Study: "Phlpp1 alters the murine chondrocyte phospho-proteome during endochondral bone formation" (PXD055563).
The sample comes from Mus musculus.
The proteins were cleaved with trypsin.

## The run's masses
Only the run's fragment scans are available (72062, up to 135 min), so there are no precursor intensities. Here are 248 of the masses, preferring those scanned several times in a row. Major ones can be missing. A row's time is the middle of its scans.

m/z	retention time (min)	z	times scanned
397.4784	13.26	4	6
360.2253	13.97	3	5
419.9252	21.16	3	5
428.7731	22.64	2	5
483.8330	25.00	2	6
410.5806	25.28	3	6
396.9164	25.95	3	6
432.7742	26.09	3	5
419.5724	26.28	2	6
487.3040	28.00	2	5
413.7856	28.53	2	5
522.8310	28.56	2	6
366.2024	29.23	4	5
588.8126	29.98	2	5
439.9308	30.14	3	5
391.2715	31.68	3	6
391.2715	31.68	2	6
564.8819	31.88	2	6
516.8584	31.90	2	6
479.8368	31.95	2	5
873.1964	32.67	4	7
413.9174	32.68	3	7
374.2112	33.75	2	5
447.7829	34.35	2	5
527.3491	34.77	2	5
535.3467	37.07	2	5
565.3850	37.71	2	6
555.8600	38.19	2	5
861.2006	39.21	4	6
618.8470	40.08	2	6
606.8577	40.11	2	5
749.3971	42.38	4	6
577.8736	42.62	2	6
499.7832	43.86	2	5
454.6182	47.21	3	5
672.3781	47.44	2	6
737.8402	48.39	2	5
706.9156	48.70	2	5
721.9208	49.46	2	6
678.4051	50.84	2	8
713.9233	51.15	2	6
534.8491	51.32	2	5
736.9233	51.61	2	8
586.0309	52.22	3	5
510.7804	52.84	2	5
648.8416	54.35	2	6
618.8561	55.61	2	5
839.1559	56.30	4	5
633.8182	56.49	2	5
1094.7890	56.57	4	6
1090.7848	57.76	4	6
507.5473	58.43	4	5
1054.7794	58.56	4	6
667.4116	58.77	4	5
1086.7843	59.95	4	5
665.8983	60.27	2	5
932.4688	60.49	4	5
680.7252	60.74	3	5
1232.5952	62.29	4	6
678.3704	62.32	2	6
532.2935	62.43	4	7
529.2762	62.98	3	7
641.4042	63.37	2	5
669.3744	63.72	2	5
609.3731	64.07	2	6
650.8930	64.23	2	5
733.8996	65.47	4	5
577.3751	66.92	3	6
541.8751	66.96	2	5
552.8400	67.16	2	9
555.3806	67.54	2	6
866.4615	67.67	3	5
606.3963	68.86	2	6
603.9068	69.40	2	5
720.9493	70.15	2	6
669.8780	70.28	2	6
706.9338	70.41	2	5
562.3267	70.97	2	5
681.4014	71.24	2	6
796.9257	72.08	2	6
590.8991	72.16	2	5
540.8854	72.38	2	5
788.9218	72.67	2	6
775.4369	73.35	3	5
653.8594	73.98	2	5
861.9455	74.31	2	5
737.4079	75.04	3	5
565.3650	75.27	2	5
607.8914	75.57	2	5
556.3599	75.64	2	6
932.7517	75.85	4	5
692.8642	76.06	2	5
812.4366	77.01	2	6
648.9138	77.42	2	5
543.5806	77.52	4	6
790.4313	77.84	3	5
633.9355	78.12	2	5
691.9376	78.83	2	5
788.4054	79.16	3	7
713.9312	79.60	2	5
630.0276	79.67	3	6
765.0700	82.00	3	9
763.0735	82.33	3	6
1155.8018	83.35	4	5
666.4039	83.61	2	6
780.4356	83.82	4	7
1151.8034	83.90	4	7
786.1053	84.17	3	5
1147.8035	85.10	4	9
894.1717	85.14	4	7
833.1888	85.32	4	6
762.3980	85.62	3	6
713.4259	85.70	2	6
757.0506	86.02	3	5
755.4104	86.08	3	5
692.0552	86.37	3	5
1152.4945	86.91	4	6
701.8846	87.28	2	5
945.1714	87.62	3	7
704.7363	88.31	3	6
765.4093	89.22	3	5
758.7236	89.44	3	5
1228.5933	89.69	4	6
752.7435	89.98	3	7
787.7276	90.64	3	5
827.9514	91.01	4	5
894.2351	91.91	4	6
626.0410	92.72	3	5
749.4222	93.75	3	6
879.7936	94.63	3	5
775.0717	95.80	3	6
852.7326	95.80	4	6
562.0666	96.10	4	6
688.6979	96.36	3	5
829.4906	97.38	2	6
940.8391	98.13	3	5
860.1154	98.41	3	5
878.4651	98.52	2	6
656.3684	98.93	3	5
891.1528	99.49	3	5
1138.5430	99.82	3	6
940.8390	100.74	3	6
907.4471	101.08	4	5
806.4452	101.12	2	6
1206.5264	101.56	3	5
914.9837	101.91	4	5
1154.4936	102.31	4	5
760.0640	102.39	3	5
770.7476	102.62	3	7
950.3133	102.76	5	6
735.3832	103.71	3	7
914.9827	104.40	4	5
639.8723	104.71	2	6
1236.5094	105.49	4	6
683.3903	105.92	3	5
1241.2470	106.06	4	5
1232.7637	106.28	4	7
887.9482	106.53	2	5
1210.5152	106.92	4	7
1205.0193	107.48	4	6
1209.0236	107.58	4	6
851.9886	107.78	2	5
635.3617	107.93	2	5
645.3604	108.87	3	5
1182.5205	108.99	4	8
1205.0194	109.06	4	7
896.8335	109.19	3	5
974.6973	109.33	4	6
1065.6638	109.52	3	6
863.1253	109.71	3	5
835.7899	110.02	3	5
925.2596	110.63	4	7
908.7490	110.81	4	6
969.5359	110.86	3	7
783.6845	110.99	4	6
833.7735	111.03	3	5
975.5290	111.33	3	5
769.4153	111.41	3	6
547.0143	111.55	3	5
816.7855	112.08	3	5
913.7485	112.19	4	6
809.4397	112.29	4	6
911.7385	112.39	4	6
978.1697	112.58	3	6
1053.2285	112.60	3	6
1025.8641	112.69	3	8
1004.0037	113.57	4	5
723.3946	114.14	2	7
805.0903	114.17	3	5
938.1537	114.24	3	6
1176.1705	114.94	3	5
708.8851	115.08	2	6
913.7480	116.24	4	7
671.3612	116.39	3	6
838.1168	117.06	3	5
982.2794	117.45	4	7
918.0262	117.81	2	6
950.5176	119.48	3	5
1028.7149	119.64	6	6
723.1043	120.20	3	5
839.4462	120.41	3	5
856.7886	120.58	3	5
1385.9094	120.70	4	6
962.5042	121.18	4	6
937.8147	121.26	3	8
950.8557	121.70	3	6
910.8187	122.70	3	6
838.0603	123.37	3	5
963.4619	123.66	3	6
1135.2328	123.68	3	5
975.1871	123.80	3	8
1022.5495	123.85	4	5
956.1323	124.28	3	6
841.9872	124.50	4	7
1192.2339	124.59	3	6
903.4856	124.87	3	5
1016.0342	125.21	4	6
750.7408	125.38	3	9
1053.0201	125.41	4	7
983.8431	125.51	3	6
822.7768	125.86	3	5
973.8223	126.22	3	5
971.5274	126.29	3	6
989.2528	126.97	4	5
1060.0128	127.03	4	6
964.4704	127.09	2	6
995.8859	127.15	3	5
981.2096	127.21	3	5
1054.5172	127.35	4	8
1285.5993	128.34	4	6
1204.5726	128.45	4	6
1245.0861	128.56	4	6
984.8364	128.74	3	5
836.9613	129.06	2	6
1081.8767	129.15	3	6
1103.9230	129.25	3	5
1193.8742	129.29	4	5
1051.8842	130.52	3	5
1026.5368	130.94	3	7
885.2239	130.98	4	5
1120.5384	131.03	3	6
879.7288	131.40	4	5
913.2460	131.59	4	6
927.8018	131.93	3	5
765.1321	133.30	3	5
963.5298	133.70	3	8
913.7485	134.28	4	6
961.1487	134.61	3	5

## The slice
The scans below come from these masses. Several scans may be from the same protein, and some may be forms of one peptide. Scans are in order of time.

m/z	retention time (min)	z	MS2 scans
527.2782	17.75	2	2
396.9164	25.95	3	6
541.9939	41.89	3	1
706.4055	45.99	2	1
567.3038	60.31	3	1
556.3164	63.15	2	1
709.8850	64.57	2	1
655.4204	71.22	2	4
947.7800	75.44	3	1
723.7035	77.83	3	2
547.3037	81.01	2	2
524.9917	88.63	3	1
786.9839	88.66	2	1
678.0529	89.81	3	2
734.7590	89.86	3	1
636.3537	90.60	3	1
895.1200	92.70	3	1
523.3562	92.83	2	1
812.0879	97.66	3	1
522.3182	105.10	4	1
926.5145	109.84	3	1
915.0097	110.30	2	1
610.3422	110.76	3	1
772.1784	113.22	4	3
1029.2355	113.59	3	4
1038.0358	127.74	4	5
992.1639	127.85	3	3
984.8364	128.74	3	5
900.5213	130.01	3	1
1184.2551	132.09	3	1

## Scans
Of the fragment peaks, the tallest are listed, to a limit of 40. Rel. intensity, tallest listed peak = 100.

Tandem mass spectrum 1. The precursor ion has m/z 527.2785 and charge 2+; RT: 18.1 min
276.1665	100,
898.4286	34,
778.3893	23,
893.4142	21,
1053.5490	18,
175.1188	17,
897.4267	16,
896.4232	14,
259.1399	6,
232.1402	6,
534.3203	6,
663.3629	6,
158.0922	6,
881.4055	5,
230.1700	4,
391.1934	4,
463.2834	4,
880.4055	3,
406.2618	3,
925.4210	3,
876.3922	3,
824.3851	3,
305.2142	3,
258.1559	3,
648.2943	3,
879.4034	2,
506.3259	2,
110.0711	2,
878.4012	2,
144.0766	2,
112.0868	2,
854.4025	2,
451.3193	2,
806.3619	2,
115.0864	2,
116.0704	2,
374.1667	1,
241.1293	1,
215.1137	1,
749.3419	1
Best candidate: (tmtpro)-TGAEDTR
Confidence: firm, 99%
Labelled peaks: 175.1188 -> y1 +R | 276.1665 -> y2 +T | 391.1934 -> y3 +D | 648.2943 -> y6 +GAE | 406.2618 -> b1 +(tmtpro)-T | 463.2834 -> b2 +G | 534.3203 -> b3 +A | 663.3629 -> b4 +E | 778.3893 -> b5 +D | 158.0922 -> y1-17 | 258.1559 -> y2-18 | 259.1399 -> y2-17 | 374.1667 -> y3-17 | 506.3259 -> a3 | 1053.5490 -> precursor | 112.0868 -> immonium R-17 | 305.2142 -> intact tag

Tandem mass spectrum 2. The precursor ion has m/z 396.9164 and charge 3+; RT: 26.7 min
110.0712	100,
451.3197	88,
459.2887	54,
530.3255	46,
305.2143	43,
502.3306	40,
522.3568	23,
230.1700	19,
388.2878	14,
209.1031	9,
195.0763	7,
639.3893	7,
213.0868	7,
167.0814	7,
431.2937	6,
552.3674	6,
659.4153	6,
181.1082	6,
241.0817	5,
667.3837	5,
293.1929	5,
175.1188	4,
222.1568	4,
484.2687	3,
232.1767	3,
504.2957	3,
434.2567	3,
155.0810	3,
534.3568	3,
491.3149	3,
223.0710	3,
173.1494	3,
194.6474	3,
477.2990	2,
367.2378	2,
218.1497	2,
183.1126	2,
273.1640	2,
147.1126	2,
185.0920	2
Best candidate: unknown

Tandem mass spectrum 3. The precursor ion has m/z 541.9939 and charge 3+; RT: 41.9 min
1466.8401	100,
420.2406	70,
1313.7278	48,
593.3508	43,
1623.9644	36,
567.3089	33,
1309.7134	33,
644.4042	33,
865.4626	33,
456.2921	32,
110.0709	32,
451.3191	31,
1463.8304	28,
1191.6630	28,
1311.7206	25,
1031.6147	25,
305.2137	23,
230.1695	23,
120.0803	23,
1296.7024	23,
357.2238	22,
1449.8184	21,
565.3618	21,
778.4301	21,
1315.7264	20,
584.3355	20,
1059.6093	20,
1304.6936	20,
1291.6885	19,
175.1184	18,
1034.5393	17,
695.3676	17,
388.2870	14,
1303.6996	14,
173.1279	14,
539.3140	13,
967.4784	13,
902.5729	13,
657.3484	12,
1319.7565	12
Best candidate: (tmtpro)-RLSPATENK(tmtpro)
Confidence: good, 90%
Labelled peaks: 451.3191 -> y1 +K(tmtpro) | 565.3618 -> y2 +N | 1059.6093 -> b7 | 778.4301 -> y4-17 | 644.4042 -> b3-17 | 1031.6147 -> a7 | 1623.9644 -> precursor | 305.2137 -> intact tag

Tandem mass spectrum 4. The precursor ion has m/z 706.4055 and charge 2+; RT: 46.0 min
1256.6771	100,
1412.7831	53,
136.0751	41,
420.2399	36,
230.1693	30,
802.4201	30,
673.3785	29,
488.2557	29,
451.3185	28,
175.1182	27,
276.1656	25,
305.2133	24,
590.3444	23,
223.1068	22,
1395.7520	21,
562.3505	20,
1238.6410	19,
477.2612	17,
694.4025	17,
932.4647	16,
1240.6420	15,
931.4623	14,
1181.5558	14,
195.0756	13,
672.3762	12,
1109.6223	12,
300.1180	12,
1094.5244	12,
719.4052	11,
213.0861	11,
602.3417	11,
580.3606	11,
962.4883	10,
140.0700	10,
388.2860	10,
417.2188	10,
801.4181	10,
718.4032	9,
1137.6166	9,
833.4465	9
Best candidate: (tmtpro)-DGLQNEK(tmtpro)
Confidence: firm, 99%
Labelled peaks: 451.3185 -> y1 +K(tmtpro) | 580.3606 -> y2 +E | 694.4025 -> y3 +N | 420.2399 -> b1 +(tmtpro)-D | 477.2612 -> b2 +G | 590.3444 -> b3 +L | 718.4032 -> b4 +Q | 562.3505 -> a3 | 305.2133 -> intact tag

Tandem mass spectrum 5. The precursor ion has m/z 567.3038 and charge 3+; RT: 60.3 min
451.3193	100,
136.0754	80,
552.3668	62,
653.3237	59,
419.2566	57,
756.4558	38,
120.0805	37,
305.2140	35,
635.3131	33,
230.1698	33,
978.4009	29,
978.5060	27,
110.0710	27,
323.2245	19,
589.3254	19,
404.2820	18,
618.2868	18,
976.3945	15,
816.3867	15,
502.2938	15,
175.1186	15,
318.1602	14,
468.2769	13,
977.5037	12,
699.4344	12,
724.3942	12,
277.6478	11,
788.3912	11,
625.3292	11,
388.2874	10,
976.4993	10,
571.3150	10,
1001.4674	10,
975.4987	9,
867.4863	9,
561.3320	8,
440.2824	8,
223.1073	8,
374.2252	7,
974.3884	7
Best candidate: (tmtpro)-NM(ox)SYQGFTK(tmtpro)
Confidence: firm, 99%
Labelled peaks: 451.3193 -> y1 +K(tmtpro) | 552.3668 -> y2 +T | 699.4344 -> y3 +F | 756.4558 -> y4 +G | 419.2566 -> b1 +(tmtpro)-N | 653.3237 -> b3 +M(ox)S | 816.3867 -> b4 +Y | 1001.4674 -> b6 +QG | 867.4863 -> y5-17 | 502.2938 -> b2-64 | 589.3254 -> b3-64 | 635.3131 -> b3-18 | 625.3292 -> a3 | 788.3912 -> a4 | 120.0805 -> immonium F | 136.0754 -> immonium Y | 305.2140 -> intact tag

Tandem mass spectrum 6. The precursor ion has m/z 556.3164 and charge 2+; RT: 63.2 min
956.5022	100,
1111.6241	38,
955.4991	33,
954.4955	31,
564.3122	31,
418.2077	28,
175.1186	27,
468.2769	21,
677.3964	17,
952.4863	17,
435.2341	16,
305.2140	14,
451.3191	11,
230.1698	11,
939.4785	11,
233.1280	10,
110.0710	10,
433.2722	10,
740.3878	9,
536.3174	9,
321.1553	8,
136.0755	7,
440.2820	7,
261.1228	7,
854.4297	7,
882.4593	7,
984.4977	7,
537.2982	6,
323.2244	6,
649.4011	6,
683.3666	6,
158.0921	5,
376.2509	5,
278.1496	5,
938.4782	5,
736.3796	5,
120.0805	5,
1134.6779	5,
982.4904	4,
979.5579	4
Best candidate: (tmtpro)-AGMIPYR
Confidence: firm, 98%
Labelled peaks: 175.1186 -> y1 +R | 435.2341 -> y3 +PY | 736.3796 -> y6 +GMI | 376.2509 -> b1 +(tmtpro)-A | 433.2722 -> b2 +G | 564.3122 -> b3 +M | 677.3964 -> b4 +I | 158.0921 -> y1-17 | 321.1553 -> y2-17 | 418.2077 -> y3-17 | 536.3174 -> a3 | 649.4011 -> a4 | 1111.6241 -> precursor | 136.0755 -> immonium Y | 305.2140 -> intact tag

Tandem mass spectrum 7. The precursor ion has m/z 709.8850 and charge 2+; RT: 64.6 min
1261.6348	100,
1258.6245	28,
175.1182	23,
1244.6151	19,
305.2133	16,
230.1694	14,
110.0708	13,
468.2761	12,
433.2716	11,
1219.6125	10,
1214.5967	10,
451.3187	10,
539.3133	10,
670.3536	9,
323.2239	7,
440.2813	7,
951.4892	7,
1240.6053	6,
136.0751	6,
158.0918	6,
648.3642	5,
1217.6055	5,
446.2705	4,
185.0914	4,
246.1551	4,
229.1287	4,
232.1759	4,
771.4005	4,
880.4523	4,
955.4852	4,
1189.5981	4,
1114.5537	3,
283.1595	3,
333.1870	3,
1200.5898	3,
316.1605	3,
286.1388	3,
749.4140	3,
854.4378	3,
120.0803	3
Best candidate: (tmtpro)-YAMTTTLSAR
Confidence: firm, 99%
Labelled peaks: 175.1182 -> y1 +R | 246.1551 -> y2 +A | 333.1870 -> y3 +S | 446.2705 -> y4 +L | 648.3642 -> y6 +TT | 749.4140 -> y7 +T | 880.4523 -> y8 +M | 951.4892 -> y9 +A | 468.2761 -> b1 +(tmtpro)-Y | 539.3133 -> b2 +A | 670.3536 -> b3 +M | 771.4005 -> b4 +T | 158.0918 -> y1-17 | 229.1287 -> y2-17 | 316.1605 -> y3-17 | 854.4378 -> b5-18 | 955.4852 -> b6-18 | 440.2813 -> a1 | 136.0751 -> immonium Y | 305.2133 -> intact tag

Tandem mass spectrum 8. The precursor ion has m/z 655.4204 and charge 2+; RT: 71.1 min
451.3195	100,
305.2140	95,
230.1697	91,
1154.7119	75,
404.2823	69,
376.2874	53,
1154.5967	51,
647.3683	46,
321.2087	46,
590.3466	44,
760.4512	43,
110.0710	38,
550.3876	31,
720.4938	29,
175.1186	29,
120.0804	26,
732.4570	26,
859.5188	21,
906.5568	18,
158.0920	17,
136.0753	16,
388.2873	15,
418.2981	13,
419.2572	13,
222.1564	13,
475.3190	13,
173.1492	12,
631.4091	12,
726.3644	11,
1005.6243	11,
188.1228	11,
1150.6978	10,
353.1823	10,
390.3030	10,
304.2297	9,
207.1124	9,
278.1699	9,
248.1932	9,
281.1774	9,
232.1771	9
Best candidate: (tmtpro)-VADGLVK(tmtpro)
Confidence: firm, 99%
Labelled peaks: 451.3195 -> y1 +K(tmtpro) | 550.3876 -> y2 +V | 720.4938 -> y4 +GL | 906.5568 -> y6 +AD | 404.2823 -> b1 +(tmtpro)-V | 475.3190 -> b2 +A | 590.3466 -> b3 +D | 647.3683 -> b4 +G | 760.4512 -> b5 +L | 859.5188 -> b6 +V | 376.2874 -> a1 | 732.4570 -> a5 | 305.2140 -> intact tag

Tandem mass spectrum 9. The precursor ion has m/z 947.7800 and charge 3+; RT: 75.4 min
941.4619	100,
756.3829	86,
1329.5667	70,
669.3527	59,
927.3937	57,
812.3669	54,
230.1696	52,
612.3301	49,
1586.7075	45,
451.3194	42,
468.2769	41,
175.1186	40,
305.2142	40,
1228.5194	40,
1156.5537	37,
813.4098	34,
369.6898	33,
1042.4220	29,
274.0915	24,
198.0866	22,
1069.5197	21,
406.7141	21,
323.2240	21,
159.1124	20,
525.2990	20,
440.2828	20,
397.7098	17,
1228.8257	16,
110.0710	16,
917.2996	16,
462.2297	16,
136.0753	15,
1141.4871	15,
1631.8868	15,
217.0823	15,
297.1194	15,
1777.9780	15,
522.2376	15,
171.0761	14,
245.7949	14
Best candidate: (tmtpro)-YGSGSGQQSVTGVTSVDDSNSYWR
Confidence: firm, 99%
Labelled peaks: 175.1186 -> y1 +R | 812.3669 -> y6 | 927.3937 -> y7 +D | 1042.4220 -> y8 +D | 1141.4871 -> y9 +V | 1228.5194 -> y10 +S | 1329.5667 -> y11 +T | 1586.7075 -> y14 +TGV | 468.2769 -> b1 +(tmtpro)-Y | 525.2990 -> b2 +G | 612.3301 -> b3 +S | 669.3527 -> b4 +G | 756.3829 -> b5 +S | 813.4098 -> b6 +G | 941.4619 -> b7 +Q | 1069.5197 -> b8 +Q | 1156.5537 -> b9 +S | 440.2828 -> a1 | 136.0753 -> immonium Y | 305.2142 -> intact tag

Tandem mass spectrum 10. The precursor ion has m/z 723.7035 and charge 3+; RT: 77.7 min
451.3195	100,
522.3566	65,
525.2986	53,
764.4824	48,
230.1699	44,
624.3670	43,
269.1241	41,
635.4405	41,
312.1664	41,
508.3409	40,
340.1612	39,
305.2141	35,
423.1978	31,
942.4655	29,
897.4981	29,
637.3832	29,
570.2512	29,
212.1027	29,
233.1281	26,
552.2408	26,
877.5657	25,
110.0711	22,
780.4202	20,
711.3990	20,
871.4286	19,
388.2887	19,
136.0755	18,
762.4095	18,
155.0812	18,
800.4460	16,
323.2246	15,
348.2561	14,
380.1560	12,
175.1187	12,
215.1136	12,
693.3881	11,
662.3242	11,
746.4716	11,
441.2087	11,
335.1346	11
Best candidate: (tmtpro)-GYVSC(cam)ALGC(cam)PYEGK(tmtpro)
Confidence: firm, 99%
Labelled peaks: 451.3195 -> y1 +K(tmtpro) | 508.3409 -> y2 +G | 637.3832 -> y3 +E | 800.4460 -> y4 +Y | 897.4981 -> y5 +P | 525.2986 -> b2 +(tmtpro)-GY | 624.3670 -> b3 +V | 711.3990 -> b4 +S | 871.4286 -> b5 +C(cam) | 942.4655 -> b6 +A | 693.3881 -> b4-18 | 136.0755 -> immonium Y | 305.2141 -> intact tag

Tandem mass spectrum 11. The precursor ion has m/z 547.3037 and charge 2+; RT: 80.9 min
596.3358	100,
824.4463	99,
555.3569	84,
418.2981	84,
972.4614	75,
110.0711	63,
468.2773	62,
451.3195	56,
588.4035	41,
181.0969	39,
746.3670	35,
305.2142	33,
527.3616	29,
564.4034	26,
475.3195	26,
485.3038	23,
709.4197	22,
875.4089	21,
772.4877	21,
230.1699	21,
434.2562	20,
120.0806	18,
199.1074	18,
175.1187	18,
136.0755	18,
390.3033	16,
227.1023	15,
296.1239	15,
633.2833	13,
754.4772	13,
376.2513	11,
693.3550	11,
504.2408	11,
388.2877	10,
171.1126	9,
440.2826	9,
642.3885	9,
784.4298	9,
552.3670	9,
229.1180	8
Best candidate: none found
A peptide near this m/z would explain some peaks: (tmtpro)-LHIPELEEAER [z=3] - 175.1187 -> y1 | 504.2408 -> y4 | 555.3569 -> b2 | 633.2833 -> y5 | 746.3670 -> y6 | 875.4089 -> y7 | 972.4614 -> y8

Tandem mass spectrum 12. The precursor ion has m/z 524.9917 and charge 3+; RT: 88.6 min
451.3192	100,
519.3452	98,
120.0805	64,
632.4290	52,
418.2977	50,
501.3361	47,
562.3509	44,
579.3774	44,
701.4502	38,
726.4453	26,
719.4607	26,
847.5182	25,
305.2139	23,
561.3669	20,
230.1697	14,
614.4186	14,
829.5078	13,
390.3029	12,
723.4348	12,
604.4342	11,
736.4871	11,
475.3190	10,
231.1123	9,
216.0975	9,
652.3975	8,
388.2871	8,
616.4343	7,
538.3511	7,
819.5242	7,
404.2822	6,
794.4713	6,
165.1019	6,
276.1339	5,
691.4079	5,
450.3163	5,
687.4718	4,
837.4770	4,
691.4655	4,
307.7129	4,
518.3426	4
Best candidate: (tmtpro)-LTLSQFQK(tmtpro)
Confidence: firm, 99%
Labelled peaks: 451.3192 -> y1 +K(tmtpro) | 579.3774 -> y2 +Q | 726.4453 -> y3 +F | 418.2977 -> b1 +(tmtpro)-L | 519.3452 -> b2 +T | 632.4290 -> b3 +L | 719.4607 -> b4 +S | 847.5182 -> b5 +Q | 561.3669 -> y2-18 | 562.3509 -> y2-17 | 837.4770 -> y4-17 | 501.3361 -> b2-18 | 614.4186 -> b3-18 | 701.4502 -> b4-18 | 829.5078 -> b5-18 | 390.3029 -> a1 | 604.4342 -> a3 | 691.4655 -> a4 | 819.5242 -> a5 | 216.0975 -> int SQ | 276.1339 -> int QF | 120.0805 -> immonium F | 305.2139 -> intact tag

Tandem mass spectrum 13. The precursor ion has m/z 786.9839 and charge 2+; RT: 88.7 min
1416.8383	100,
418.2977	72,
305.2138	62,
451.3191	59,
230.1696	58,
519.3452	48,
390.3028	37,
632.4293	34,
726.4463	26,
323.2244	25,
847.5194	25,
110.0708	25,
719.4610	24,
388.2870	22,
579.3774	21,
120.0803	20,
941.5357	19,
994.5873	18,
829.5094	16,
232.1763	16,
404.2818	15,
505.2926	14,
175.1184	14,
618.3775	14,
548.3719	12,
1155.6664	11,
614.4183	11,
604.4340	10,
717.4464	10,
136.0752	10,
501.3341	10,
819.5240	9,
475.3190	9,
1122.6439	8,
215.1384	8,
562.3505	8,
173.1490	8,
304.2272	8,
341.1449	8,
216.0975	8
Same neutral mass as scan 12, in a different charge state and at about the same time. The peaks in common include that scan's b1, b2, b3, b4, b5, y1, y2 and y3.
Best candidate: (tmtpro)-LTLSQFQK(tmtpro)
Confidence: firm, 99%
Labelled peaks: 451.3191 -> y1 +K(tmtpro) | 579.3774 -> y2 +Q | 726.4463 -> y3 +F | 941.5357 -> y5 +SQ | 1155.6664 -> y7 +TL | 418.2977 -> b1 +(tmtpro)-L | 519.3452 -> b2 +T | 632.4293 -> b3 +L | 719.4610 -> b4 +S | 847.5194 -> b5 +Q | 994.5873 -> b6 +F | 1122.6439 -> b7 +Q | 562.3505 -> y2-17 | 501.3341 -> b2-18 | 614.4183 -> b3-18 | 829.5094 -> b5-18 | 390.3028 -> a1 | 604.4340 -> a3 | 819.5240 -> a5 | 215.1384 -> int TL | 216.0975 -> int SQ | 120.0803 -> immonium F | 305.2138 -> intact tag

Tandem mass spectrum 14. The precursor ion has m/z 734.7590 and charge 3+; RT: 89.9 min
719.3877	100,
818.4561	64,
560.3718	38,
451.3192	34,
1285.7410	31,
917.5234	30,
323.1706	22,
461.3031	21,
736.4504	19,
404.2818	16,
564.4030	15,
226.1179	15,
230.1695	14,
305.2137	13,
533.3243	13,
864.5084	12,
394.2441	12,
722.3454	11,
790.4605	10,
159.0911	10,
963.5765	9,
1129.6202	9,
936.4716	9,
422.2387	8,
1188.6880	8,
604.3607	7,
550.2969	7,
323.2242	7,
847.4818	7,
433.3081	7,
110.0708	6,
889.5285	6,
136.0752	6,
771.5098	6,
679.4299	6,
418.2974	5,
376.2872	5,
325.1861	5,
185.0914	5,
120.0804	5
Best candidate: (tmtpro)-VEADVVPPQVQGDLK(tmtpro)
Confidence: firm, 99%
Labelled peaks: 451.3192 -> y1 +K(tmtpro) | 564.4030 -> y2 +L | 679.4299 -> y3 +D | 736.4504 -> y4 +G | 864.5084 -> y5 +Q | 963.5765 -> y6 +V | 1188.6880 -> y8 +PQ | 1285.7410 -> y9 +P | 404.2818 -> b1 +(tmtpro)-V | 533.3243 -> b2 +E | 604.3607 -> b3 +A | 719.3877 -> b4 +D | 818.4561 -> b5 +V | 917.5234 -> b6 +V | 433.3081 -> y1-18 | 847.4818 -> y5-17 | 376.2872 -> a1 | 790.4605 -> a5 | 889.5285 -> a6 | 226.1179 -> int PQ | 323.1706 -> int PPQ | 325.1861 -> int PQV | 422.2387 -> int VPPQ | 550.2969 -> int PPQVQ | 305.2137 -> intact tag

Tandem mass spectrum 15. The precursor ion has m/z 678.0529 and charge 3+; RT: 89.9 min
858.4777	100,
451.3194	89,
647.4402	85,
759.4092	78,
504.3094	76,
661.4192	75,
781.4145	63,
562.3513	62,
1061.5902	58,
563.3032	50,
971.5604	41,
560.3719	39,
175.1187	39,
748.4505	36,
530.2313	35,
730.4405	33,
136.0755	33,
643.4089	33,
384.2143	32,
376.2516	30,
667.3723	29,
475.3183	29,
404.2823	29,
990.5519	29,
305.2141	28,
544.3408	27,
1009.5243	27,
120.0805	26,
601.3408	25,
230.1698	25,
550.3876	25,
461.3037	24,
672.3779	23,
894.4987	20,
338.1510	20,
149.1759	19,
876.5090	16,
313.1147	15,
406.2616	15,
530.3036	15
Best candidate: (tmtpro)-VASVSQNAIVSAAGNIAR
Confidence: firm, 99%
Labelled peaks: 175.1187 -> y1 +R | 530.3036 -> y5 | 601.3408 -> y6 +A | 672.3779 -> y7 +A | 759.4092 -> y8 +S | 858.4777 -> y9 +V | 971.5604 -> y10 +I | 404.2823 -> b1 +(tmtpro)-V | 475.3183 -> b2 +A | 562.3513 -> b3 +S | 661.4192 -> b4 +V | 748.4505 -> b5 +S | 876.5090 -> b6 +Q | 990.5519 -> b7 +N | 1061.5902 -> b8 +A | 544.3408 -> b3-18 | 643.4089 -> b4-18 | 730.4405 -> b5-18 | 305.2141 -> intact tag

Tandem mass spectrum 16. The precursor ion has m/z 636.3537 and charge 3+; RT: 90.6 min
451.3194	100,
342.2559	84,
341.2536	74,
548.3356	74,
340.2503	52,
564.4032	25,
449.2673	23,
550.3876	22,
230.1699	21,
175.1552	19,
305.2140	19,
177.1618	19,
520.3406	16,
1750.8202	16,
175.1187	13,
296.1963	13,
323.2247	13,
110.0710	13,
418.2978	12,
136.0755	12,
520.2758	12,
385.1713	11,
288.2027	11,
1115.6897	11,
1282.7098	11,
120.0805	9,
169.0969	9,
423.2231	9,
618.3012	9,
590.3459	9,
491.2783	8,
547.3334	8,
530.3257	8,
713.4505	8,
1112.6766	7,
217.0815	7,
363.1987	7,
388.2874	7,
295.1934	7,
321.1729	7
Best candidate: QMTDVVLTPATDALK(tmtpro)
Confidence: tentative, 60%
Other candidates: something else - tentative, 40%
Labelled peaks: 451.3194 -> y1 +K(tmtpro) | 564.4032 -> y2 +L | 305.2140 -> intact tag

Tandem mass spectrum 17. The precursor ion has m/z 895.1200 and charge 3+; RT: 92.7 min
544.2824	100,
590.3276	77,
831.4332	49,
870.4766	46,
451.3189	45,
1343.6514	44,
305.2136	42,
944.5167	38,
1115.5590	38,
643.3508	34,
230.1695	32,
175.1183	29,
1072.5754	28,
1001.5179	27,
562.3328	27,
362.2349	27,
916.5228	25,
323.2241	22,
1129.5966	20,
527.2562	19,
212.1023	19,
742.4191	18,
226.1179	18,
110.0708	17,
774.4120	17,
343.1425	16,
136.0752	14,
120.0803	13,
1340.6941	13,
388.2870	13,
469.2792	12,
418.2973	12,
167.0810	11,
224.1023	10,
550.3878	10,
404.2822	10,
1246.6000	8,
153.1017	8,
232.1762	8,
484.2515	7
Best candidate: (tmtpro)-GPMPSGIQGPNPMNMGAVVPQGSR
Confidence: firm, 99%
Labelled peaks: 175.1183 -> y1 +R | 544.2824 -> y5 | 643.3508 -> y6 +V | 742.4191 -> y7 +V | 870.4766 -> y9 +GA | 1001.5179 -> y10 +M | 1115.5590 -> y11 +N | 1246.6000 -> y12 +M | 1343.6514 -> y13 +P | 362.2349 -> b1 +(tmtpro)-G | 590.3276 -> b3 +PM | 774.4120 -> b5 +PS | 831.4332 -> b6 +G | 944.5167 -> b7 +I | 1072.5754 -> b8 +Q | 1129.5966 -> b9 +G | 1340.6941 -> b11 +PN | 527.2562 -> y5-17 | 562.3328 -> a3 | 916.5228 -> a7 | 212.1023 -> int PN | 226.1179 -> int PQ | 343.1425 -> int NPM | 305.2136 -> intact tag

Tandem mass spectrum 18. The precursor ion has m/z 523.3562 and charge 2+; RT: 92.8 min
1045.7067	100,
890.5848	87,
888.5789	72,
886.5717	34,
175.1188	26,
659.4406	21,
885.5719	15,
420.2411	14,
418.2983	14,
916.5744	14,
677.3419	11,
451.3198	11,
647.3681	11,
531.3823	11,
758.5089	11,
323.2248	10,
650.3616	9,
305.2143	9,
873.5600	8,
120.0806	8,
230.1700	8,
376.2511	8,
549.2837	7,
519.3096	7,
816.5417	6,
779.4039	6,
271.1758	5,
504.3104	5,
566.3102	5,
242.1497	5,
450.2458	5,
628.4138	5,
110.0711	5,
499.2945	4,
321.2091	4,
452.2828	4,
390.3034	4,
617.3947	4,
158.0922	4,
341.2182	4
Best candidate: (tmtpro)-ILGAVLR
Confidence: tentative, 40%
Other candidates: (tmtpro)-LLGAVLR - tentative, 40%; something else - speculative, 20%
Labelled peaks, assuming the first: 175.1188 -> y1 +R | 628.4138 -> y6 | 418.2983 -> b1 +(tmtpro)-I | 531.3823 -> b2 +L | 659.4406 -> b4 +GA | 758.5089 -> b5 +V | 158.0922 -> y1-17 | 271.1758 -> y2-17 | 390.3034 -> a1 | 1045.7067 -> precursor | 305.2143 -> intact tag
Probably co-isolated: (tmtpro)-DEQLESLFQR [z=3] - 450.2458 -> y3 | 549.2837 -> b2 | 650.3616 -> y5 | 677.3419 -> b3 | 779.4039 -> y6

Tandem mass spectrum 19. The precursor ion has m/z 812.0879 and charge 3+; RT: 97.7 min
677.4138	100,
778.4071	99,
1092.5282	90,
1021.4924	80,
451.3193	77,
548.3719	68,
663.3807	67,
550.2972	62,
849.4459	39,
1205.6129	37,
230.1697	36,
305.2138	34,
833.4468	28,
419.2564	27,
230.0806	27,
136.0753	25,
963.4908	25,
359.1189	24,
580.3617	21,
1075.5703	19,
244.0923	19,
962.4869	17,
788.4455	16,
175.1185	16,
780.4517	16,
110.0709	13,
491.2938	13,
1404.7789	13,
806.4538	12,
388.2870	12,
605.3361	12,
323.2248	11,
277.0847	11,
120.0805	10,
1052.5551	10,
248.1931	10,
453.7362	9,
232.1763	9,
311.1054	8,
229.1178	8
Best candidate: (tmtpro)-NMIDAGDALIYM(ox)EPEK(tmtpro)
Confidence: firm, 99%
Labelled peaks: 451.3193 -> y1 +K(tmtpro) | 580.3617 -> y2 +E | 677.4138 -> y3 +P | 806.4538 -> y4 +E | 419.2564 -> b1 +(tmtpro)-N | 550.2972 -> b2 +M | 663.3807 -> b3 +I | 778.4071 -> b4 +D | 849.4459 -> b5 +A | 1021.4924 -> b7 +GD | 1092.5282 -> b8 +A | 1205.6129 -> b9 +L | 788.4455 -> y4-18 | 1052.5551 -> y6-64 | 229.1178 -> int ID | 244.0923 -> int DAG | 277.0847 -> int M(ox)E | 311.1054 -> int YM(ox) | 359.1189 -> int DAGD | 136.0753 -> immonium Y | 305.2138 -> intact tag

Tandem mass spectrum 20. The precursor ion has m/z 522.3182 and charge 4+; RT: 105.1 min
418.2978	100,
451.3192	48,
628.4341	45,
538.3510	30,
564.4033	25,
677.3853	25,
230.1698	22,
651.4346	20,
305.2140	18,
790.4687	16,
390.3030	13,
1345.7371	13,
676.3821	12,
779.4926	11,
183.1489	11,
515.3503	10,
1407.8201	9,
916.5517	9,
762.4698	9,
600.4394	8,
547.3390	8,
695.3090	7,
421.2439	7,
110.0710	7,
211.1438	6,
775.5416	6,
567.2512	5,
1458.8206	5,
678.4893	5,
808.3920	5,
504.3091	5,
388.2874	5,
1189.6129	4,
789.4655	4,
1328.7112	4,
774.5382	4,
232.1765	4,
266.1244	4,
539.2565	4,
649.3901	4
Best candidate: (tmtpro)-IPLLSDLNHQISK(tmtpro)
Confidence: firm, 99%
Labelled peaks: 451.3192 -> y1 +K(tmtpro) | 538.3510 -> y2 +S | 651.4346 -> y3 +I | 779.4926 -> y4 +Q | 916.5517 -> y5 +H | 1345.7371 -> y9 | 1458.8206 -> y10 +L | 418.2978 -> b1 +(tmtpro)-I | 515.3503 -> b2 +P | 628.4341 -> b3 +L | 762.4698 -> y4-17 | 1328.7112 -> y9-17 | 390.3030 -> a1 | 600.4394 -> a3 | 183.1489 -> int PL-28 | 211.1438 -> int PL | 266.1244 -> int HQ | 110.0710 -> immonium H | 305.2140 -> intact tag

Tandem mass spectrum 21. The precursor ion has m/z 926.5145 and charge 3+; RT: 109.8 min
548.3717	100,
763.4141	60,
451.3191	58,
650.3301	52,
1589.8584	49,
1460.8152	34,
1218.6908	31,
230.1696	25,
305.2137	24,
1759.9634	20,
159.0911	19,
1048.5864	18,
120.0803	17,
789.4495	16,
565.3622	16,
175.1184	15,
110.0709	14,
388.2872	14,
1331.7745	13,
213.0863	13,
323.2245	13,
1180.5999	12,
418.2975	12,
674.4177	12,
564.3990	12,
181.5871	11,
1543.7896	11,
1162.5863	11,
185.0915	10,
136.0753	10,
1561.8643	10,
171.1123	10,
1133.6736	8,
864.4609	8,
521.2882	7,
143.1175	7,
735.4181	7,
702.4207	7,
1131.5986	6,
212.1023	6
Best candidate: (tmtpro)-ESEIPASTIQTPSYGFSLLK(tmtpro) picked at isotope +1
Confidence: good, 90%
Labelled peaks: 451.3191 -> y1 +K(tmtpro) | 564.3990 -> y2 +L | 521.2882 -> b2 +(tmtpro)-ES | 650.3301 -> b3 +E | 763.4141 -> b4 +I | 735.4181 -> a4 | 120.0803 -> immonium F | 136.0753 -> immonium Y | 305.2137 -> intact tag

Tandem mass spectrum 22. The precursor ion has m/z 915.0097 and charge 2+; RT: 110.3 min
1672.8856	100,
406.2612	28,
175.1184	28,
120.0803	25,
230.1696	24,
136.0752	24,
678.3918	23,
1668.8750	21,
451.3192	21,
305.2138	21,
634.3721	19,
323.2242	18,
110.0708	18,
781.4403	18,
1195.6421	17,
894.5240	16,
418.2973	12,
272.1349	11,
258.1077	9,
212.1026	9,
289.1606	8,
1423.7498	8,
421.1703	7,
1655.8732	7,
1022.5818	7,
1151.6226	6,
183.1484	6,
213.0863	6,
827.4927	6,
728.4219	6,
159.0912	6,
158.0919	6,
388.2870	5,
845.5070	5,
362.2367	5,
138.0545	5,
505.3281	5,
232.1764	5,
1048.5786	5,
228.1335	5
Best candidate: (tmtpro)-TVEFLQEYIINR
Confidence: firm, 99%
Labelled peaks: 175.1184 -> y1 +R | 289.1606 -> y2 +N | 678.3918 -> y5 +YII | 1048.5786 -> y8 +LQE | 1195.6421 -> y9 +F | 1423.7498 -> y11 +VE | 406.2612 -> b1 +(tmtpro)-T | 505.3281 -> b2 +V | 634.3721 -> b3 +E | 781.4403 -> b4 +F | 894.5240 -> b5 +L | 1022.5818 -> b6 +Q | 1151.6226 -> b7 +E | 158.0919 -> y1-17 | 272.1349 -> y2-17 | 228.1335 -> int IN | 258.1077 -> int QE | 421.1703 -> int QEY | 120.0803 -> immonium F | 136.0752 -> immonium Y | 305.2138 -> intact tag

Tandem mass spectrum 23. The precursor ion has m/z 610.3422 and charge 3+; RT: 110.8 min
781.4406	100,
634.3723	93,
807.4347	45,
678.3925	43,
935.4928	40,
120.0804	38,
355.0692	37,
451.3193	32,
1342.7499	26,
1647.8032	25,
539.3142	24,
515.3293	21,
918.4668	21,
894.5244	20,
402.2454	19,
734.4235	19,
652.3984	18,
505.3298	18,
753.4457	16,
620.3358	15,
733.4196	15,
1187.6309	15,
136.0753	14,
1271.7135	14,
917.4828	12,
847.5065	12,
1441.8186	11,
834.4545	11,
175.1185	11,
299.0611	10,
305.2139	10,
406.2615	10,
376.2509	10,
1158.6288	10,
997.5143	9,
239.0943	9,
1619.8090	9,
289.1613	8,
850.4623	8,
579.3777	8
The same neutral mass as scan 22, at another charge and at about the same time. Recurring here: scan 22's b1, b2, b3, b4, b5, y1, y2 and y5.
Best candidate: (tmtpro)-TVEFLQEYIINR
Confidence: firm, 99%
Labelled peaks: 175.1185 -> y1 +R | 289.1613 -> y2 +N | 402.2454 -> y3 +I | 515.3293 -> y4 +I | 678.3925 -> y5 +Y | 807.4347 -> y6 +E | 935.4928 -> y7 +Q | 406.2615 -> b1 +(tmtpro)-T | 505.3298 -> b2 +V | 634.3723 -> b3 +E | 781.4406 -> b4 +F | 894.5244 -> b5 +L | 917.4828 -> y7-18 | 918.4668 -> y7-17 | 753.4457 -> a4 | 120.0804 -> immonium F | 136.0753 -> immonium Y | 305.2139 -> intact tag

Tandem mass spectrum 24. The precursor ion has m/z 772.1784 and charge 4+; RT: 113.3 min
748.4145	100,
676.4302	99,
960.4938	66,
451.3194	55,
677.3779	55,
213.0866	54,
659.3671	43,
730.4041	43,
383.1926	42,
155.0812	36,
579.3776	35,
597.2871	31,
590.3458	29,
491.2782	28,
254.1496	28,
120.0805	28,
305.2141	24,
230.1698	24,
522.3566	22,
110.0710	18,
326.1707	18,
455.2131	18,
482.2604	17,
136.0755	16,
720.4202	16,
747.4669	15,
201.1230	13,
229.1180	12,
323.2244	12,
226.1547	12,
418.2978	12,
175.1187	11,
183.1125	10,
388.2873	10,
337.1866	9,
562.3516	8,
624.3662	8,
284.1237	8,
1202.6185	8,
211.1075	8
Best candidate: (tmtpro)-GEVSAPDLEVSLPGVEVDIQAPGAK(tmtpro)
Confidence: good, 90%
Labelled peaks: 451.3194 -> y1 +K(tmtpro) | 522.3566 -> y2 +A | 579.3776 -> y3 +G | 676.4302 -> y4 +P | 747.4669 -> y5 +A | 491.2782 -> b2 +(tmtpro)-GE | 590.3458 -> b3 +V | 677.3779 -> b4 +S | 748.4145 -> b5 +A | 960.4938 -> b7 +PD | 1202.6185 -> b9 +LE | 659.3671 -> b4-18 | 730.4041 -> b5-18 | 562.3516 -> a3 | 720.4202 -> a5 | 155.0812 -> int PG | 183.1125 -> int SL-18 | 201.1230 -> int SL | 211.1075 -> int EV-18 | 213.0866 -> int PD | 229.1180 -> int EV | 254.1496 -> int PGV | 284.1237 -> int APD | 326.1707 -> int PDL | 383.1926 -> int PGVE | 455.2131 -> int PDLE | 482.2604 -> int PGVEV | 597.2871 -> int PGVEVD | 305.2141 -> intact tag

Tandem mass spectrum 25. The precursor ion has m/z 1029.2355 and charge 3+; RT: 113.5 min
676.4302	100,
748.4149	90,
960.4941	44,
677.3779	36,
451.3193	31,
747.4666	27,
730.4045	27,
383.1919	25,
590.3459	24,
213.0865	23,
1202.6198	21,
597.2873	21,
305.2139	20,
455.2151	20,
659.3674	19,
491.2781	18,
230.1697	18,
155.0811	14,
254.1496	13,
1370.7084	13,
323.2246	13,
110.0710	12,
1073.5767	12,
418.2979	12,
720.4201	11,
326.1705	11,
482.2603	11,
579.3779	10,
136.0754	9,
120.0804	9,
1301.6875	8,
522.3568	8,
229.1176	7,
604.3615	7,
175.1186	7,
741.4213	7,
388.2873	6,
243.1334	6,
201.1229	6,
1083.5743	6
Same neutral mass as scan 24, at another charge and at about the same time. Shared peaks include that scan's b5, b7, b9, y1, y2, y3, y4 and y5.
Best candidate: (tmtpro)-GEVSAPDLEVSLPGVEVDIQAPGAK(tmtpro)
Confidence: firm, 99%
Labelled peaks: 451.3193 -> y1 +K(tmtpro) | 522.3568 -> y2 +A | 579.3779 -> y3 +G | 676.4302 -> y4 +P | 747.4666 -> y5 +A | 491.2781 -> b2 +(tmtpro)-GE | 590.3459 -> b3 +V | 677.3779 -> b4 +S | 748.4149 -> b5 +A | 960.4941 -> b7 +PD | 1073.5767 -> b8 +L | 1202.6198 -> b9 +E | 1301.6875 -> b10 +V | 659.3674 -> b4-18 | 730.4045 -> b5-18 | 1370.7084 -> b11-18 | 720.4201 -> a5 | 155.0811 -> int PG | 201.1229 -> int SL | 213.0865 -> int PD | 229.1176 -> int EV | 243.1334 -> int LE | 254.1496 -> int PGV | 326.1705 -> int PDL | 383.1919 -> int PGVE | 455.2151 -> int PDLE | 482.2603 -> int PGVEV | 597.2873 -> int PGVEVD | 305.2139 -> intact tag

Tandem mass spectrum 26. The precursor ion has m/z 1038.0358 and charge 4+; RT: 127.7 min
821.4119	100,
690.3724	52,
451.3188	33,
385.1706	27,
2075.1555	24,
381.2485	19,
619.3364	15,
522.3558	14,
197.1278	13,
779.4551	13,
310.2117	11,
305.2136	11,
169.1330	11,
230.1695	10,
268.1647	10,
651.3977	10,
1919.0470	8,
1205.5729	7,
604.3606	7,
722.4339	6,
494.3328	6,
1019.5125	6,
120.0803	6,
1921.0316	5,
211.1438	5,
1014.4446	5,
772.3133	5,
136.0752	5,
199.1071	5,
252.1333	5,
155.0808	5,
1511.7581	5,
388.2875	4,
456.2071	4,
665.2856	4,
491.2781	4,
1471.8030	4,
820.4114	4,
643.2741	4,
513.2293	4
Best candidate: (tmtpro)-NEAAMPTADAGSTLPVIAIPGIMEDELEQTGAEAK(tmtpro)
Confidence: good, 90%
Labelled peaks: 451.3188 -> y1 +K(tmtpro) | 522.3558 -> y2 +A | 651.3977 -> y3 +E | 722.4339 -> y4 +A | 779.4551 -> y5 +G | 619.3364 -> b3 +(tmtpro)-NEA | 690.3724 -> b4 +A | 821.4119 -> b5 +M | 1019.5125 -> b7 +PT | 1205.5729 -> b9 +AD | 155.0808 -> int PG | 169.1330 -> int PV-28 | 197.1278 -> int PV | 199.1071 -> int PT | 211.1438 -> int LP | 268.1647 -> int IPG | 310.2117 -> int LPV | 381.2485 -> int PVIA | 385.1706 -> int PTAD | 456.2071 -> int PTADA | 494.3328 -> int PVIAI | 513.2293 -> int PTADAG | 643.2741 -> int PGIMED | 305.2136 -> intact tag

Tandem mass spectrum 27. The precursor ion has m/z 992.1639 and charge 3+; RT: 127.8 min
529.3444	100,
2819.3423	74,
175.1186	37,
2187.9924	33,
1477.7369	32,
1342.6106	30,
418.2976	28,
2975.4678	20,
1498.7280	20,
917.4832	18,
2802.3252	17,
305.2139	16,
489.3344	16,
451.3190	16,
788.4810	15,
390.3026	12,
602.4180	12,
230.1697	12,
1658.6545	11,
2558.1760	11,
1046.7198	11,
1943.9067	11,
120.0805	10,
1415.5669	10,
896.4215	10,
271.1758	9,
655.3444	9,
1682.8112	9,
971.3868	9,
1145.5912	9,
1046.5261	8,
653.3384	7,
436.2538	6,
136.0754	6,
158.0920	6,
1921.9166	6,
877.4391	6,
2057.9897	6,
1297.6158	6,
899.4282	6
Best candidate: (tmtpro)-LALADAGDTVEDANFVEAMADAGILR, carrying a sodium ion in place of a proton (+21.982 Da) at an undetermined site
Confidence: tentative, 40%
Other candidates: something else - tentative, 60%
Labelled peaks: 175.1186 -> y1 +R | 529.3444 -> y5 | 917.4832 -> y9 | 1046.5261 -> y10 +E | 1145.5912 -> y11 +V | 1477.7369 -> y14 +ANF | 1943.9067 -> y18 | 418.2976 -> b1 +(tmtpro)-L | 489.3344 -> b2 +A | 602.4180 -> b3 +L | 788.4810 -> b5 +AD | 1682.8112 -> b14 | 2057.9897 -> b17 +FVE | 158.0920 -> y1-17 | 271.1758 -> y2-17 | 390.3026 -> a1 | 120.0805 -> immonium F | 305.2139 -> intact tag

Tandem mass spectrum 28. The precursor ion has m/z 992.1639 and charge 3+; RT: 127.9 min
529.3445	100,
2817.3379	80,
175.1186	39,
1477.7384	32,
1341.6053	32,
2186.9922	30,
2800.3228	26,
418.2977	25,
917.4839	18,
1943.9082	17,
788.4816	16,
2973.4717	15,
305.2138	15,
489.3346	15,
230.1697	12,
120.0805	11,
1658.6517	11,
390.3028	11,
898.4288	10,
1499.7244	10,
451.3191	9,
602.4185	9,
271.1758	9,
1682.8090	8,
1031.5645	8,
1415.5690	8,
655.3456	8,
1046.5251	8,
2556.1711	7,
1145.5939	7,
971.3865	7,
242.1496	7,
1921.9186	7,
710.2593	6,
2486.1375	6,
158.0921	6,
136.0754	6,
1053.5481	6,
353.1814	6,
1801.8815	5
Best candidate: (tmtpro)-LALADAGDTVEDANFVEAMADAGILR, carrying a sodium ion in place of a proton (+21.982 Da) at an undetermined site
Confidence: tentative, 40%
Other candidates: something else - tentative, 60%
Labelled peaks: 175.1186 -> y1 +R | 529.3445 -> y5 | 917.4839 -> y9 | 1046.5251 -> y10 +E | 1145.5939 -> y11 +V | 1477.7384 -> y14 +ANF | 1943.9082 -> y18 | 2186.9922 -> y21 +AGD | 2486.1375 -> y24 +LAD | 418.2977 -> b1 +(tmtpro)-L | 489.3346 -> b2 +A | 602.4185 -> b3 +L | 788.4816 -> b5 +AD | 1031.5645 -> b8 +AGD | 1682.8090 -> b14 | 158.0921 -> y1-17 | 271.1758 -> y2-17 | 2556.1711 -> b23-18 | 390.3028 -> a1 | 242.1496 -> int AGI | 120.0805 -> immonium F | 305.2138 -> intact tag

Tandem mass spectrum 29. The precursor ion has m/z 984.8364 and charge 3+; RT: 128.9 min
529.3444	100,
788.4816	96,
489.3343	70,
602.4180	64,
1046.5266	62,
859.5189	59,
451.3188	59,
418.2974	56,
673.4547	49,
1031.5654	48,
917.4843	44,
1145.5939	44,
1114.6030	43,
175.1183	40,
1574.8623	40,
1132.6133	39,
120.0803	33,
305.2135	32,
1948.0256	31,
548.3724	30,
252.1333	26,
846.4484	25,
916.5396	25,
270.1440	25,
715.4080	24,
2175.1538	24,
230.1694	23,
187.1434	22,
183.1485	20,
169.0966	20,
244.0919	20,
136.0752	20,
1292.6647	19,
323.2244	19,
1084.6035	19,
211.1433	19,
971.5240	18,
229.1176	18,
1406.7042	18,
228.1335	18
Best candidate: (tmtpro)-LALADAGDTVEDANFVEAMADAGILR
Confidence: firm, 99%
Labelled peaks: 175.1183 -> y1 +R | 529.3444 -> y5 | 715.4080 -> y7 +AD | 846.4484 -> y8 +M | 917.4843 -> y9 +A | 1046.5266 -> y10 +E | 1145.5939 -> y11 +V | 1292.6647 -> y12 +F | 1406.7042 -> y13 +N | 418.2974 -> b1 +(tmtpro)-L | 489.3343 -> b2 +A | 602.4180 -> b3 +L | 673.4547 -> b4 +A | 788.4816 -> b5 +D | 859.5189 -> b6 +A | 916.5396 -> b7 +G | 1031.5654 -> b8 +D | 1132.6133 -> b9 +T | 1114.6030 -> b9-18 | 229.1176 -> int VE | 244.0919 -> int DAG | 120.0803 -> immonium F | 305.2135 -> intact tag

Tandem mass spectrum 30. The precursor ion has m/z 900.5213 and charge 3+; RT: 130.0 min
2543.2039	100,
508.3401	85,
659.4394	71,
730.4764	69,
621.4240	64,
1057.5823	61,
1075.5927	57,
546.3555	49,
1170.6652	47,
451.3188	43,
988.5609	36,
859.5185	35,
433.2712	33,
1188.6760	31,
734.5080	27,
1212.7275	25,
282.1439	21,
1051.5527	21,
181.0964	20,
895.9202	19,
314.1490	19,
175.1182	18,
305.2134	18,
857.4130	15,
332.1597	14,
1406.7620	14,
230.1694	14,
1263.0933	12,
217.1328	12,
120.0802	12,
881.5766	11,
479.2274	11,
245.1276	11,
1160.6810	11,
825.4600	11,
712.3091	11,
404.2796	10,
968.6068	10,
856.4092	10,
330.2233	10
Best candidate: (tmtpro)-QLLAEESLPTTPFSFILGK(tmtpro)
Confidence: firm, 99%
Labelled peaks: 451.3188 -> y1 +K(tmtpro) | 508.3401 -> y2 +G | 621.4240 -> y3 +L | 734.5080 -> y4 +I | 881.5766 -> y5 +F | 968.6068 -> y6 +S | 1212.7275 -> y8 +PF | 433.2712 -> b1 +(tmtpro)-Q | 546.3555 -> b2 +L | 659.4394 -> b3 +L | 730.4764 -> b4 +A | 859.5185 -> b5 +E | 988.5609 -> b6 +E | 1075.5927 -> b7 +S | 1188.6760 -> b8 +L | 1057.5823 -> b7-18 | 1170.6652 -> b8-18 | 1160.6810 -> a8 | 217.1328 -> int PF-28 | 245.1276 -> int PF | 314.1490 -> int PFS-18 | 332.1597 -> int PFS | 479.2274 -> int PFSF | 120.0802 -> immonium F | 305.2134 -> intact tag

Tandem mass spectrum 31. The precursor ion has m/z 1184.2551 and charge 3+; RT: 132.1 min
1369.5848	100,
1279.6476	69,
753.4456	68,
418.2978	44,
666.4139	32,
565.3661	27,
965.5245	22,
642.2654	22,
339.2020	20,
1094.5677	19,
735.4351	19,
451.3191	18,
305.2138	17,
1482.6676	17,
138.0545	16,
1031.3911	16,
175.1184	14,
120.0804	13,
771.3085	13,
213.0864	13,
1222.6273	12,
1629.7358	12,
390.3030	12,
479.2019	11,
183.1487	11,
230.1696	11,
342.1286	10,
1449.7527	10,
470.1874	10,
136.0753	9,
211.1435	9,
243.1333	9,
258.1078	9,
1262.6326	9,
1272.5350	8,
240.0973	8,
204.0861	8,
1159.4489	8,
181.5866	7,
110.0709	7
Best candidate: (tmtpro)-LFTSPDEQGLGVLEQFLPLQMEEYGC(cam)SR picked at isotope +3
Confidence: firm, 99%
Labelled peaks: 175.1184 -> y1 +R | 479.2019 -> y4 +GC(cam)S | 642.2654 -> y5 +Y | 771.3085 -> y6 +E | 1031.3911 -> y8 +ME | 1159.4489 -> y9 +Q | 1272.5350 -> y10 +L | 1369.5848 -> y11 +P | 1482.6676 -> y12 +L | 1629.7358 -> y13 +F | 418.2978 -> b1 +(tmtpro)-L | 565.3661 -> b2 +F | 666.4139 -> b3 +T | 753.4456 -> b4 +S | 965.5245 -> b6 +PD | 1094.5677 -> b7 +E | 1222.6273 -> b8 +Q | 1279.6476 -> b9 +G | 1449.7527 -> b11 +LG | 735.4351 -> b4-18 | 390.3030 -> a1 | 183.1487 -> int LP-28 | 211.1435 -> int LP | 213.0864 -> int PD | 240.0973 -> int EQ-18 | 243.1333 -> int LE | 258.1078 -> int EQ | 339.2020 -> int PLQ | 342.1286 -> int PDE | 470.1874 -> int PDEQ | 120.0804 -> immonium F | 136.0753 -> immonium Y | 305.2138 -> intact tag

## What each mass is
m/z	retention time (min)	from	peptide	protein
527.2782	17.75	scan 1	(tmtpro)-TGAEDTR	Ahnak2
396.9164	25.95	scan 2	unlabelled	-
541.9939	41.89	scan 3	(tmtpro)-RLSPATENK(tmtpro)	Nup93
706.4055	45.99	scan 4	(tmtpro)-DGLQNEK(tmtpro)	Hmgcl (or a close relative)
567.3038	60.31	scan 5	(tmtpro)-NM(ox)SYQGFTK(tmtpro)	Lars1
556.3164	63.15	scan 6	(tmtpro)-AGMIPYR	Nup93
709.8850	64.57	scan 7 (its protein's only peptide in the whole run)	(tmtpro)-YAMTTTLSAR	Myg1 (rests on one peptide)
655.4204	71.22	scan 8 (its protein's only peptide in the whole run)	(tmtpro)-VADGLVK(tmtpro)	Dctn3 (rests on one peptide)
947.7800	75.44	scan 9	(tmtpro)-YGSGSGQQSVTGVTSVDDSNSYWR	Sdf2
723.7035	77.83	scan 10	(tmtpro)-GYVSC(cam)ALGC(cam)PYEGK(tmtpro)	Hmgcl
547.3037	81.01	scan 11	unlabelled	-
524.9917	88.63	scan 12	(tmtpro)-LTLSQFQK(tmtpro)	Nup93
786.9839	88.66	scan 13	(tmtpro)-LTLSQFQK(tmtpro)	Nup93
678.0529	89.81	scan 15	(tmtpro)-VASVSQNAIVSAAGNIAR	Nup155
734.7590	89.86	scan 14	(tmtpro)-VEADVVPPQVQGDLK(tmtpro)	Ahnak2
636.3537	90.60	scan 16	QMTDVVLTPATDALK(tmtpro) (uncertain)	Nup93, if the peptide is right
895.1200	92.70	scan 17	(tmtpro)-GPMPSGIQGPNPMNMGAVVPQGSR	Cstf2
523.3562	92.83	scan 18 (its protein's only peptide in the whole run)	(tmtpro)-ILGAVLR (only a guess)	Kcnk7 (or a close relative), if the peptide is right (rests on one peptide)
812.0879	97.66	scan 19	(tmtpro)-NMIDAGDALIYM(ox)EPEK(tmtpro)	Lars1
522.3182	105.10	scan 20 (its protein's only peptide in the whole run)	(tmtpro)-IPLLSDLNHQISK(tmtpro)	Prdx4 (rests on one peptide)
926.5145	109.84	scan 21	(tmtpro)-ESEIPASTIQTPSYGFSLLK(tmtpro) picked at isotope +1	Ahnak2
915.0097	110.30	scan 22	(tmtpro)-TVEFLQEYIINR	Akap8
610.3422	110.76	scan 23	(tmtpro)-TVEFLQEYIINR	Akap8
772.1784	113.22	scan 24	(tmtpro)-GEVSAPDLEVSLPGVEVDIQAPGAK(tmtpro)	Ahnak2
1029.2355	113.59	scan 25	(tmtpro)-GEVSAPDLEVSLPGVEVDIQAPGAK(tmtpro)	Ahnak2
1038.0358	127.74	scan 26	(tmtpro)-NEAAMPTADAGSTLPVIAIPGIMEDELEQTGAEAK(tmtpro)	Akap8
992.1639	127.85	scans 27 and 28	(tmtpro)-LALADAGDTVEDANFVEAMADAGILR, carrying a sodium ion in place of a proton (+21.982 Da) at an undetermined site (only a guess)	Lars1, if the peptide is right
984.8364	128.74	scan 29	(tmtpro)-LALADAGDTVEDANFVEAMADAGILR	Lars1
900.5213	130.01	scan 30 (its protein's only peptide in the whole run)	(tmtpro)-QLLAEESLPTTPFSFILGK(tmtpro)	Wdr75 (rests on one peptide)
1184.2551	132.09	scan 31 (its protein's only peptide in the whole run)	(tmtpro)-LFTSPDEQGLGVLEQFLPLQMEEYGC(cam)SR picked at isotope +3	Cemip2 (rests on one peptide)

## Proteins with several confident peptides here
- Scans 1, 14, 21, 24 and 25: 4 peptides of AHNAK nucleoprotein 2 (Ahnak2, A0A7N9VR94). These scans cover residues 624-648, 871-885, 3167-3173 and 3231-3250 of its 3501 residues.
- Scans 3, 6, 12 and 13: 3 peptides of Nuclear pore complex protein Nup93 (Nup93, Q8BJ71). These scans cover residues 362-370, 435-442 and 796-802 of its 819 residues. Scan 16 may belong here too.
- Scans 4 and 10: 2 peptides of Hydroxymethylglutaryl-CoA lyase, mitochondrial (Hmgcl, P38060). These scans cover residues 42-48 and 166-179 of its 325 residues. 1 of the peptides could also come from a close relative.
- Scans 5, 19 and 29: 3 peptides of Leucine--tRNA ligase, cytoplasmic (Lars1, Q8BMJ2). These scans cover residues 335-343, 499-514 and 743-768 of its 1178 residues. Scans 27 and 28 may belong here too.
- Scans 22, 23 and 26: 2 peptides of A-kinase anchor protein 8 (Akap8, Q9DBR0). These scans cover residues 426-437 and 648-682 of its 687 residues.